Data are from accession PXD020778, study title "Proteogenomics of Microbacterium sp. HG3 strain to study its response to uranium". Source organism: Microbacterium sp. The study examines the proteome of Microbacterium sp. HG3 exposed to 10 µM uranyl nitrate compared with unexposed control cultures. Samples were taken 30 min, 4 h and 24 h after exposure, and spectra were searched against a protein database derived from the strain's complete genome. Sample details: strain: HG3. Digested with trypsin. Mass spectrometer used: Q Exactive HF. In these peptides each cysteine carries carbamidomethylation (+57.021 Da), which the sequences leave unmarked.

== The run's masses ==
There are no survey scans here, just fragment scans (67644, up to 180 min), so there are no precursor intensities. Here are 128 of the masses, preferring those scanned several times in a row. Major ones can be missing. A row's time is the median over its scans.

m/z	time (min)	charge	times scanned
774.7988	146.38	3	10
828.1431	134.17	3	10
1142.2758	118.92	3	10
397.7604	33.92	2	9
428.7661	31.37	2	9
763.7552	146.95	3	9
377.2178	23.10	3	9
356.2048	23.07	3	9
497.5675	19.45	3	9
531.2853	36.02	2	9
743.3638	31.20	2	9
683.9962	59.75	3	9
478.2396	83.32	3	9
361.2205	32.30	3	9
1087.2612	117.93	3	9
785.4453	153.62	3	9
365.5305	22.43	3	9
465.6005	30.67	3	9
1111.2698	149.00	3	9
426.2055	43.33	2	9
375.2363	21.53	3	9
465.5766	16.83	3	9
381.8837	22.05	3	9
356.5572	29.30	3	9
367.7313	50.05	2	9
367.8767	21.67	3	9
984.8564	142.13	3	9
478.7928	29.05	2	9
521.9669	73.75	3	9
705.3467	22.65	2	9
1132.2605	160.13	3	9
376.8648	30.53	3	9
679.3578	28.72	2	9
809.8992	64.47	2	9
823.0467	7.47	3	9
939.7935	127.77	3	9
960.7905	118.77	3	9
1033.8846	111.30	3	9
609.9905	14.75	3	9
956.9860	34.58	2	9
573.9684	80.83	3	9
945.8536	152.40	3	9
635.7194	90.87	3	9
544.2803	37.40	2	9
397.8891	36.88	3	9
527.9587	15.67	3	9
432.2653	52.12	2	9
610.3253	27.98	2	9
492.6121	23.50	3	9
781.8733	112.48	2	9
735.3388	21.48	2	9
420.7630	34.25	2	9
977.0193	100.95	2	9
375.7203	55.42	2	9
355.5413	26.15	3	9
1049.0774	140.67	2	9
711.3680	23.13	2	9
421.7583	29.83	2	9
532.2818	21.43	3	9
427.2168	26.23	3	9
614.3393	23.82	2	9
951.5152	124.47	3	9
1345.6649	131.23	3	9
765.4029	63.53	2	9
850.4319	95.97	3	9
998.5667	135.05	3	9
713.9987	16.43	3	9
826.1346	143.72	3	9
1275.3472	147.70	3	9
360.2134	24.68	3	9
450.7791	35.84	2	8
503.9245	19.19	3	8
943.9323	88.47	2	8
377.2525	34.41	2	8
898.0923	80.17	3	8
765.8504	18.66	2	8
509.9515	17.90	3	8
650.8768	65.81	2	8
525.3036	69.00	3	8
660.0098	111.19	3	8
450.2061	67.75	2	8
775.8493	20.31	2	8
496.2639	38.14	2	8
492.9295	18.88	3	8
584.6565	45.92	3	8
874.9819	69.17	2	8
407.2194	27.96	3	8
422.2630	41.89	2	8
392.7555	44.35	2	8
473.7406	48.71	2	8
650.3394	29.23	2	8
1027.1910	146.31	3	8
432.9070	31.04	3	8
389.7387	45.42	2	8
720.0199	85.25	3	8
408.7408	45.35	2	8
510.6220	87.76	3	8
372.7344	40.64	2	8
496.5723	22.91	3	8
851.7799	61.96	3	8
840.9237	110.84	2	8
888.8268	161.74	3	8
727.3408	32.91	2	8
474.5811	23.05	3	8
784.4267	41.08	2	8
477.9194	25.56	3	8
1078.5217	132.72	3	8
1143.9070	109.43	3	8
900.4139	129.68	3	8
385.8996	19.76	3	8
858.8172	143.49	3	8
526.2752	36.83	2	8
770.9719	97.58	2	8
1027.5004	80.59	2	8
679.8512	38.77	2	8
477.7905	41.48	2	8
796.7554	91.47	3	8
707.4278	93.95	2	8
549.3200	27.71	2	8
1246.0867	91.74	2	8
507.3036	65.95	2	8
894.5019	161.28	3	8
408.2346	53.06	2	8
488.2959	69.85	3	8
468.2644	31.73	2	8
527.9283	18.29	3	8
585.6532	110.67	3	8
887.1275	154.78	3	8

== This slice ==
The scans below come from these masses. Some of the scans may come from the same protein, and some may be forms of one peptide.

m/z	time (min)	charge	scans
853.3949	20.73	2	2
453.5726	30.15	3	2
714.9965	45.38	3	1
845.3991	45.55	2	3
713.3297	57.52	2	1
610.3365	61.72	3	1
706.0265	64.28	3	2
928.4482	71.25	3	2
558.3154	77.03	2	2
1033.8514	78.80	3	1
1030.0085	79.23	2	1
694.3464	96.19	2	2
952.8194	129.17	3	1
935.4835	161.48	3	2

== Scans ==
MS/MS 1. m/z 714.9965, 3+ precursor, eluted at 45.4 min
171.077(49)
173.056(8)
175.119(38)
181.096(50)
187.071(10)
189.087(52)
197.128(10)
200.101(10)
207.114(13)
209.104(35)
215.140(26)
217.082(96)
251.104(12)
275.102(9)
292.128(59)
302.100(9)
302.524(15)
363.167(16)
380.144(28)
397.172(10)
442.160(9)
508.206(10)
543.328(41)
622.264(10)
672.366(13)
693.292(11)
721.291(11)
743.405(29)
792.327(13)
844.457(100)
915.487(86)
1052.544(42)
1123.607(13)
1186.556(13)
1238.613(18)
Fragment matches: 844.46 (y8); 217.08 (b2); 915.49 (y9); 292.13 (internal YQ); 189.09 (a2); 1052.54 (y10); 543.33 (y5); 175.12 (y1); 209.10 (internal AH); 743.41 (y7); 380.14 (b3); 1238.61 (y12); 363.17 (internal YQA); 672.37 (y6); 1123.61 (y11); 792.33 (b14-NH3^2); 187.07 (internal DA); 200.10 (internal QA); 508.21 (b4); 442.16 (internal YYD)
Sequence: TDYQAYYDAHATAESPAIR [99%]

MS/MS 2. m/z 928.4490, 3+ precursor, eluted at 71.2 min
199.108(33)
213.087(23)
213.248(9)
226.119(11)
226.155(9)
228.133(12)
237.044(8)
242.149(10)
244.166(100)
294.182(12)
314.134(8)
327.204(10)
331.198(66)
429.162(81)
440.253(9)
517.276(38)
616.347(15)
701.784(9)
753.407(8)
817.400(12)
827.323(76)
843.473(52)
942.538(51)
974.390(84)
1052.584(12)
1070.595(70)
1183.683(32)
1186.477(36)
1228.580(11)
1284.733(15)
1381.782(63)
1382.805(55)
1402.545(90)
Fragment matches: 244.17 (y2); 1402.55 (b12); 974.39 (b8); 429.16 (internal PDTD); 827.32 (b7); 1070.60 (y9); 331.20 (y3); 1381.78 (y12); 843.47 (y7); 942.54 (y8); 517.28 (y4); 1186.48 (b10); 199.11 (internal PT); 1183.68 (y10); 213.09 (internal PD); 616.35 (y5); 1284.73 (y11); 228.13 (internal QV); 1052.58 (y9-H2O); 327.20 (internal VNL); 242.15 (internal LQ); 440.25 (internal PTLQ); 226.16 (y2-H2O); 314.13 (internal PDT)
Sequence: GCHNRSDFPDTDPTLQVNLVWSPK [99%]

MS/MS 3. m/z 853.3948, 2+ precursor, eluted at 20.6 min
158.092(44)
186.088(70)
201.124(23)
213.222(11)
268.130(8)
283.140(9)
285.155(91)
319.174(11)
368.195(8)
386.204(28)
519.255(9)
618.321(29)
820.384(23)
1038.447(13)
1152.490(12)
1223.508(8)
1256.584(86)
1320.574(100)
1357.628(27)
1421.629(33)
Fragment matches: 1320.57 (y13); 285.16 (b3); 1256.58 (y13-CH4SO); 186.09 (b2); 158.09 (a2); 1421.63 (y14); 618.32 (y6); 386.20 (b4); 1357.63 (y14-CH4SO); 201.12 (internal VT); 820.38 (y8); 1038.45 (y10); 1152.49 (y11); 319.17 (y3); 519.26 (y5); 283.14 (internal PAN); 1223.51 (y12); 368.20 (b4-H2O); 268.13 (b3-NH3)
Sequence: NAVTPANAM[+15.9949]SDVAESGR [99%]

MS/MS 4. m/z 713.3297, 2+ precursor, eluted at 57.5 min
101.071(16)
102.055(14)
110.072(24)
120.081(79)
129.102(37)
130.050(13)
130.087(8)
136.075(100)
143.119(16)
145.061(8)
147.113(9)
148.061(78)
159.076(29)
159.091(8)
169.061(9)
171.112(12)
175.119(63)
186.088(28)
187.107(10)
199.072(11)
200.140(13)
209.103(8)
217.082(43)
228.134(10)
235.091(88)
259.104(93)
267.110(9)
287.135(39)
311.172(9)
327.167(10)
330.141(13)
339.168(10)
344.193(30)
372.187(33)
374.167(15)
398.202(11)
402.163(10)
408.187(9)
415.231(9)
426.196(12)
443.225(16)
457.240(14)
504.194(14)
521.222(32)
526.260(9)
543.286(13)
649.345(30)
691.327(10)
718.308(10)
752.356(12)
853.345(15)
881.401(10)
Fragment matches: 136.08 (Imm-Y); 259.10 (b3); 235.09 (y2); 148.06 (y1); 217.08 (y2-H2O); 287.14 (internal TGQ); 372.19 (b4); 521.22 (y5); 344.19 (a4); 159.08 (internal TG); 186.09 (internal GQ); 101.07 (Imm-Q); 443.23 (b5); 143.12 (internal GL-CO); 374.17 (internal TGQS); 102.06 (Imm-E); 504.19 (y5-NH3); 130.05 (y1-H2O); 200.14 (internal NI-CO); 171.11 (internal GL); 426.20 (b5-NH3); 718.31 (b7-NH3); 228.13 (internal NI); 691.33 (y7); 402.16 (y4-H2O); 415.23 (a5); 145.06 (b2)
Sequence: SGNIAYEGLTGQSE [99%]

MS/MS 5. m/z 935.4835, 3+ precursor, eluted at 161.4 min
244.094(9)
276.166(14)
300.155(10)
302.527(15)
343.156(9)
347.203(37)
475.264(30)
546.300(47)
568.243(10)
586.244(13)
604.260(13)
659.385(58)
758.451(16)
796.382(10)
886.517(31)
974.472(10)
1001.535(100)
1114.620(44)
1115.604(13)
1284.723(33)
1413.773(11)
Fragment matches: 1001.54 (y9); 659.39 (y6); 546.30 (y5); 1114.62 (y10); 347.20 (y3); 1284.72 (y12); 886.52 (y8); 475.26 (y4); 758.45 (y7); 276.17 (y2); 604.26 (b6); 586.24 (b6-H2O); 1413.77 (y13); 796.38 (b8-H2O); 300.16 (internal IEG); 244.09 (internal QD)
Sequence: TTQDGTPITAEYIEGLIDQVLAQATR [90%]

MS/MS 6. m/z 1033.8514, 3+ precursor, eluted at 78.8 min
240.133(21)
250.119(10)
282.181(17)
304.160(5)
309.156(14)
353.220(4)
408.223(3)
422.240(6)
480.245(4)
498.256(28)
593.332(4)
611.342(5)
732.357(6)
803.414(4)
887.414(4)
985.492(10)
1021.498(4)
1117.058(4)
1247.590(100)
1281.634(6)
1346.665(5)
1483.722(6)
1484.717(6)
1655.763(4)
Fragment matches: 1247.59 (y11); 498.26 (internal PALTD); 240.13 (b3-H2O); 282.18 (internal PAL); 1484.72 (y13 13C); 732.36 (y6); 1483.72 (y13); 611.34 (internal PALTDI); 1346.67 (y12); 304.16 (y2); 1021.50 (y9); 1655.76 (y15); 353.22 (internal APAL); 408.22 (b5-H2O)
Sequence: VSAPALTDIPITHQGDHVPEAFAGLEEER [90%]

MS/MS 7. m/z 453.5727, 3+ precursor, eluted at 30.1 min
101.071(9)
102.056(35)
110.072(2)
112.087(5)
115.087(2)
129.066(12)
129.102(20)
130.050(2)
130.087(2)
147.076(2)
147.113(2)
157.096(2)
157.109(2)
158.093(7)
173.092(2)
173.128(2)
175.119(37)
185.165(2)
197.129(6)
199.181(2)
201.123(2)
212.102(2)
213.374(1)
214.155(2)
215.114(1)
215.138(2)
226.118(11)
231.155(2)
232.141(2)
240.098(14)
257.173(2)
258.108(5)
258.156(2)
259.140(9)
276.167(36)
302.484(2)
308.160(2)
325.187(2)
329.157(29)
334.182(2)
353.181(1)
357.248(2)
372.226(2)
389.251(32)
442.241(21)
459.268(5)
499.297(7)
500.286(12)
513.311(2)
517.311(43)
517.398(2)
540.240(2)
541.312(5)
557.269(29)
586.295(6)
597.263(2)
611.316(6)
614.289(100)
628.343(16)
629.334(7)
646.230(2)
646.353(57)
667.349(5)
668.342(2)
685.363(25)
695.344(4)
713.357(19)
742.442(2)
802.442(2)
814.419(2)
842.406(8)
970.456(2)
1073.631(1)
Fragment matches: 614.29 (b6); 646.35 (y5); 517.31 (y4); 175.12 (y1); 276.17 (y2); 102.06 (Imm-E); 389.25 (y3); 329.16 (b3); 557.27 (b5); 685.36 (a7); 442.24 (b4); 129.10 (internal GV-CO); 713.36 (b7); 628.34 (y5-H2O); 240.10 (internal EQ-H2O); 500.29 (y4-NH3); 259.14 (y2-NH3); 101.07 (Imm-Q); 842.41 (b8); 158.09 (y1-NH3); 499.30 (y4-H2O); 197.13 (internal LT-H2O); 586.30 (a6); 258.11 (internal EQ); 112.09 (Imm-R-NH3); 695.34 (b7-H2O); 157.10 (internal GV); 597.26 (b6-NH3); 215.14 (internal LT); 802.44 (y7); 970.46 (b9); 258.16 (y2-H2O); 157.11 (y1-H2O); 540.24 (b5-NH3); 372.23 (y3-NH3)
Sequence: RGDIDGVEQLTR [99%]
Protein: Endonuclease NucS (nucS, A0AAJ5VBD1, Microbacterium maritypicum)

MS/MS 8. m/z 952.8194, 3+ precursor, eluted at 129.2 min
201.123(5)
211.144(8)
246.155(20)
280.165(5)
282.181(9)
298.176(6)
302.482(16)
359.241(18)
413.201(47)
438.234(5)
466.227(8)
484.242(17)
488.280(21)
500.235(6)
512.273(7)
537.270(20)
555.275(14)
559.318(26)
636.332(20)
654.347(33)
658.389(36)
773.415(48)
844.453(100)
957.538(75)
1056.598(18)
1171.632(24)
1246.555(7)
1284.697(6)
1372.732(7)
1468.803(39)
Fragment matches: 844.45 (y8); 957.54 (y9); 773.42 (y7); 413.20 (internal PSLD); 1468.80 (y14); 658.39 (y6); 654.35 (b7); 559.32 (y5); 1171.63 (y11); 488.28 (y4); 246.16 (y2); 636.33 (b7-H2O); 537.27 (b6-H2O); 1056.60 (y10); 359.24 (y3); 484.24 (b5); 555.28 (b6); 282.18 (internal PIA); 466.23 (b5-H2O); 211.14 (internal PI); 512.27 (internal PSLDV); 298.18 (internal SPI); 1284.70 (y12); 280.17 (y5^2); 201.12 (internal SL)
Sequence: EGSPIAVGTDSLSSSPSLDVLADVAELAR [99%]
Protein: Amidohydrolase family protein (PWF71_17160, A0AAJ6AQK0, Microbacterium maritypicum)

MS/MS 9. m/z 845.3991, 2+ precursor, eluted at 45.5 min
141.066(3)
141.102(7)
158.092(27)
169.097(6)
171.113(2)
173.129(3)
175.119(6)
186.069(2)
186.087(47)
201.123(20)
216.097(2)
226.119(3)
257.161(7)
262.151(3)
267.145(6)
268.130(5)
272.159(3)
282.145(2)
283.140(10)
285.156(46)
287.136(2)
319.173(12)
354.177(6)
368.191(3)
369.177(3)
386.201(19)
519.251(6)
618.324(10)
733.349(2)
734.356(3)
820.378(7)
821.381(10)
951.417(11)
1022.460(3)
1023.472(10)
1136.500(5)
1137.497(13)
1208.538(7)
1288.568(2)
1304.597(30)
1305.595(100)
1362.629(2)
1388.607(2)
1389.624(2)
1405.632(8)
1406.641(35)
Against scan 3, the neutral mass is about 15.99 Da lighter. The peaks in common include that scan's b2, b3, b4, y3, y5, y6 and y8. Moved by the same mass: that scan's y10 to 1022.46, y11 to 1136.50, y13 to 1304.60, y14 to 1405.63.
Fragment matches: 186.09 (b2); 285.16 (b3); 1304.60 (y13); 158.09 (a2); 201.12 (internal VT); 386.20 (b4); 319.17 (y3); 951.42 (y9); 618.32 (y6); 283.14 (internal PAN); 1405.63 (y14); 820.38 (y8); 141.10 (internal PA-CO); 257.16 (a3); 354.18 (internal PANA); 169.10 (internal PA); 519.25 (y5); 267.15 (b3-H2O); 175.12 (y1); 1136.50 (y11); 268.13 (b3-NH3); 368.19 (b4-H2O); 1022.46 (y10); 272.16 (internal AVT); 369.18 (b4-NH3); 173.13 (internal VT-CO); 733.35 (y7); 171.11 (internal AV); 1388.61 (y14-NH3)
Sequence: NAVTPANAMSDVAESGR [99%]

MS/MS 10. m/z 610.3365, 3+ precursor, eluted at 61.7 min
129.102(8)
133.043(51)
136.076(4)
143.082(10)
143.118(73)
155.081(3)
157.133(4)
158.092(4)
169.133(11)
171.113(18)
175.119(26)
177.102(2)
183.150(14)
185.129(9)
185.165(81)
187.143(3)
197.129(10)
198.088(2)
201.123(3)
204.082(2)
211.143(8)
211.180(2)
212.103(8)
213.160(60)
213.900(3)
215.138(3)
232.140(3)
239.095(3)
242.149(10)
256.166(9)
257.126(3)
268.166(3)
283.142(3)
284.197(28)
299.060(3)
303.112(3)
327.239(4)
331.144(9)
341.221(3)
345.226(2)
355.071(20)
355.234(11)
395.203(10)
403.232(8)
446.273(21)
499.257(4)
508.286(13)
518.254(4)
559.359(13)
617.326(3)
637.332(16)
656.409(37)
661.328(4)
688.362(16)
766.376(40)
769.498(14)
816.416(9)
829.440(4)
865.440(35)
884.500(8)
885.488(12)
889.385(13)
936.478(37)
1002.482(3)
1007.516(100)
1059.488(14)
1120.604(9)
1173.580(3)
Fragment matches: 143.12 (a2); 133.04 (Imm-C(cam)); 656.41 (y6); 175.12 (y1); 446.27 (y4); 171.11 (b2); 1059.49 (b9); 769.50 (y7); 559.36 (y5); 331.14 (b3); 829.44 (y14^2); 158.09 (y1-NH3); 232.14 (y2); 345.23 (y3)
Sequence: GLCTEQRVDLPLTIGR via the M+1 peak [90%]

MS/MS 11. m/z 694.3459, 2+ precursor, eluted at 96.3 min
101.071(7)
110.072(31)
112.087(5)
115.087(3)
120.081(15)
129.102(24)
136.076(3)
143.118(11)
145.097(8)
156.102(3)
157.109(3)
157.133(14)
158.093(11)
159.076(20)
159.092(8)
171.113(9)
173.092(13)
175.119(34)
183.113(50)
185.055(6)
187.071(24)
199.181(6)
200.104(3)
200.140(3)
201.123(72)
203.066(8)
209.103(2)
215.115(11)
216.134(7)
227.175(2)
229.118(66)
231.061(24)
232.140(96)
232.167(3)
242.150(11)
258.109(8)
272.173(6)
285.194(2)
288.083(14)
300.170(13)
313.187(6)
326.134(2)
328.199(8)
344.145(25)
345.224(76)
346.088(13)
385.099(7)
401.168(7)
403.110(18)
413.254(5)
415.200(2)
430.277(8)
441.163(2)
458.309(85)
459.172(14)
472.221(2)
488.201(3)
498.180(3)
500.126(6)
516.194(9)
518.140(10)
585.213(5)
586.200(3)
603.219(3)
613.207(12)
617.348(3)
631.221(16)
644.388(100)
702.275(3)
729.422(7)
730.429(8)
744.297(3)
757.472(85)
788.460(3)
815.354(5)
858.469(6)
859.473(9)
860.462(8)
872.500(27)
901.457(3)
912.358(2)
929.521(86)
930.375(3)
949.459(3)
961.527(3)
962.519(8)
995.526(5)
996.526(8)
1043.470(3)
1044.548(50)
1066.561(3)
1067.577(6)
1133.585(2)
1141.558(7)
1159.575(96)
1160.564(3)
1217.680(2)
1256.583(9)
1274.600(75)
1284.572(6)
Fragment matches: 644.39 (y5); 1159.58 (y10); 232.14 (y2); 929.52 (y8); 458.31 (y4); 757.47 (y6); 345.22 (y3); 1274.60 (y11); 201.12 (a2); 229.12 (b2); 1044.55 (y9); 175.12 (y1); 872.50 (y7); 344.15 (b3); 231.06 (internal DD); 403.11 (internal DDDG); 631.22 (b6); 288.08 (internal DDG); 459.17 (b4); 300.17 (internal LW); 346.09 (internal DDD); 613.21 (b6-H2O); 143.12 (internal LG-CO); 215.12 (y2-NH3); 158.09 (y1-NH3); 1256.58 (y11-H2O); 171.11 (internal LG); 516.19 (b5); 159.09 (Imm-W); 203.07 (internal DD-CO); 328.20 (y3-NH3); 401.17 (internal DGDL); 1141.56 (y10-H2O); 199.18 (internal LL-CO); 413.25 (internal LWL); 112.09 (Imm-R-NH3); 498.18 (b5-H2O); 1043.47 (b9); 157.11 (y1-H2O); 488.20 (a5); 227.18 (internal LL); 326.13 (b3-H2O); 415.20 (internal DLW); 441.16 (b4-H2O); 472.22 (internal GDLW)
Sequence: LDDDGDLWLLGR [99%]
Another precursor seems to contribute: DAASKNIAQIAHEIADLAAR [z=3] - 187.07 (b2); 258.11 (b3); 430.28 (y4); 729.42 (y7); 858.47 (y8); 995.53 (y9); 1066.56 (y10)

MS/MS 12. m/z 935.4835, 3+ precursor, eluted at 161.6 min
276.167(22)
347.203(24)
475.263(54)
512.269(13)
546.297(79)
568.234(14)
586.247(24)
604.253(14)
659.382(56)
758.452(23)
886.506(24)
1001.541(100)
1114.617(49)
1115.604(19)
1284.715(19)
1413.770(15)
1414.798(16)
The same precursor as scan 5 and at about the same time. Shared peaks include that scan's y5, y6, y7, y8, y9, y10, y12 and y13.
Fragment matches: 1001.54 (y9); 546.30 (y5); 659.38 (y6); 475.26 (y4); 1114.62 (y10); 586.25 (b6-H2O); 347.20 (y3); 886.51 (y8); 758.45 (y7); 276.17 (y2); 1284.72 (y12); 1413.77 (y13); 604.25 (b6); 512.27 (internal PITAE)
Sequence: TTQDGTPITAEYIEGLIDQVLAQATR [90%]

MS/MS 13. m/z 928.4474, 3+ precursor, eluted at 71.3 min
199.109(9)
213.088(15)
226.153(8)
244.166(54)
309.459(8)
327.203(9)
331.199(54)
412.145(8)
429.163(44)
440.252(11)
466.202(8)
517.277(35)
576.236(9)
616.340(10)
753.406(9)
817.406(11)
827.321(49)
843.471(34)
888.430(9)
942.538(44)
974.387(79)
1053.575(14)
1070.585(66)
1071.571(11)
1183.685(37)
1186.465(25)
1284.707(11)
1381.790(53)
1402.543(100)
The same precursor as scan 2 and at about the same time. Recurring here: scan 2's y3, y4, y5, y7, y8, y9, y10 and y12.
Fragment matches: 1402.54 (b12); 974.39 (b8); 1070.59 (y9); 244.17 (y2); 331.20 (y3); 1381.79 (y12); 827.32 (b7); 429.16 (internal PDTD); 942.54 (y8); 1183.69 (y10); 517.28 (y4); 843.47 (y7); 1186.47 (b10); 213.09 (internal PD); 1053.58 (y9-NH3); 440.25 (internal PTLQ); 616.34 (y5); 199.11 (internal PT); 327.20 (internal VNL); 226.15 (y2-H2O)
Sequence: GCHNRSDFPDTDPTLQVNLVWSPK [99%]

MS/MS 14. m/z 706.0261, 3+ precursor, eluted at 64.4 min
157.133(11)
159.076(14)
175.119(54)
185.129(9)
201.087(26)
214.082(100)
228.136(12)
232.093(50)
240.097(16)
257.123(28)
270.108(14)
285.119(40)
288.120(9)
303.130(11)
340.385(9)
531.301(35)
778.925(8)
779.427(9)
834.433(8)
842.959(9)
Fragment matches: 214.08 (b3-H2O); 175.12 (y1); 232.09 (b3); 285.12 (b4-H2O); 531.30 (y4); 257.12 (internal QQ); 201.09 (internal AE); 270.11 (internal SAE-H2O); 159.08 (internal SA); 228.14 (internal QV); 303.13 (b4); 779.43 (y13^2 13C); 842.96 (y14^2); 288.12 (internal SAE); 778.93 (y13^2)
Sequence: SGSAEQVQQTIEVLDEARR [90%]

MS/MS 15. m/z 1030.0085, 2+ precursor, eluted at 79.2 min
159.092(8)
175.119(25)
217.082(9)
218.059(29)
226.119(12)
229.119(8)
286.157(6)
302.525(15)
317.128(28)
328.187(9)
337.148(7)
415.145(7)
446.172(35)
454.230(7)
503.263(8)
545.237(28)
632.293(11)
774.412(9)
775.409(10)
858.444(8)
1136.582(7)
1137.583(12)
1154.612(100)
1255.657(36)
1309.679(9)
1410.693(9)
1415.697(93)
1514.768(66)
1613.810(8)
Fragment matches: 1154.61 (y10); 1415.70 (y12); 1514.77 (y13); 1255.66 (y11); 446.17 (b4); 218.06 (b2); 317.13 (b3); 545.24 (b5); 175.12 (y1); 226.12 (internal PQ); 1137.58 (y10-NH3); 632.29 (y5); 328.19 (internal VEV); 1410.69 (b13-NH3); 229.12 (internal VE); 1613.81 (y14); 503.26 (y4)
Sequence: GCVEVVCTPQAIIEQAER [90%]

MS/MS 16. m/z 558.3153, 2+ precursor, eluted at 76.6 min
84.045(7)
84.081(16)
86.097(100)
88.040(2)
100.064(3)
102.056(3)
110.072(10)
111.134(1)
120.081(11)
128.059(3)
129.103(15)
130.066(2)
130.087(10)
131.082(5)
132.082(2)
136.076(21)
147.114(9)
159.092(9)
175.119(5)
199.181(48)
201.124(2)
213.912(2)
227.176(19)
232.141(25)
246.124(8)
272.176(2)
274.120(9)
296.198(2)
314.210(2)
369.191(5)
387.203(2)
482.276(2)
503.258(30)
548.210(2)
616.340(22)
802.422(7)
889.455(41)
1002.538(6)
Fragment matches: 86.10 (Imm-L/I); 199.18 (a2); 889.46 (y8); 503.26 (y5); 232.14 (y2); 616.34 (y6); 227.18 (b2); 159.09 (Imm-W); 274.12 (internal SW); 246.12 (internal SW-CO); 802.42 (y7); 1002.54 (y9); 175.12 (y1); 369.19 (internal LSW-H2O); 314.21 (b3); 201.12 (internal LS); 387.20 (internal LSW); 296.20 (b3-H2O); 88.04 (Imm-D); 482.28 (b4-H2O)
Sequence: ILSWLGVDGR [99%]

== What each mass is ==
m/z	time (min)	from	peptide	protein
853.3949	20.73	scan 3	NAVTPANAM[+15.9949]SDVAESGR	-
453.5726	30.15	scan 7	RGDIDGVEQLTR	nucS
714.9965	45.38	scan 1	TDYQAYYDAHATAESPAIR	-
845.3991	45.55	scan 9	NAVTPANAMSDVAESGR	-
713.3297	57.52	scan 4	SGNIAYEGLTGQSE	-
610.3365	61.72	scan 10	GLCTEQRVDLPLTIGR via the M+1 peak	-
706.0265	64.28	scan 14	SGSAEQVQQTIEVLDEARR	-
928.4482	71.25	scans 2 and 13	GCHNRSDFPDTDPTLQVNLVWSPK	-
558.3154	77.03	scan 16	ILSWLGVDGR	-
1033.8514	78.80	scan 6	VSAPALTDIPITHQGDHVPEAFAGLEEER	-
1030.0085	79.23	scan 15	GCVEVVCTPQAIIEQAER	-
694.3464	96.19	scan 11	LDDDGDLWLLGR	-
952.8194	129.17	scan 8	EGSPIAVGTDSLSSSPSLDVLADVAELAR	Amidohydrolase family protein (A0AAJ6AQK0)
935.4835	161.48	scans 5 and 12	TTQDGTPITAEYIEGLIDQVLAQATR	-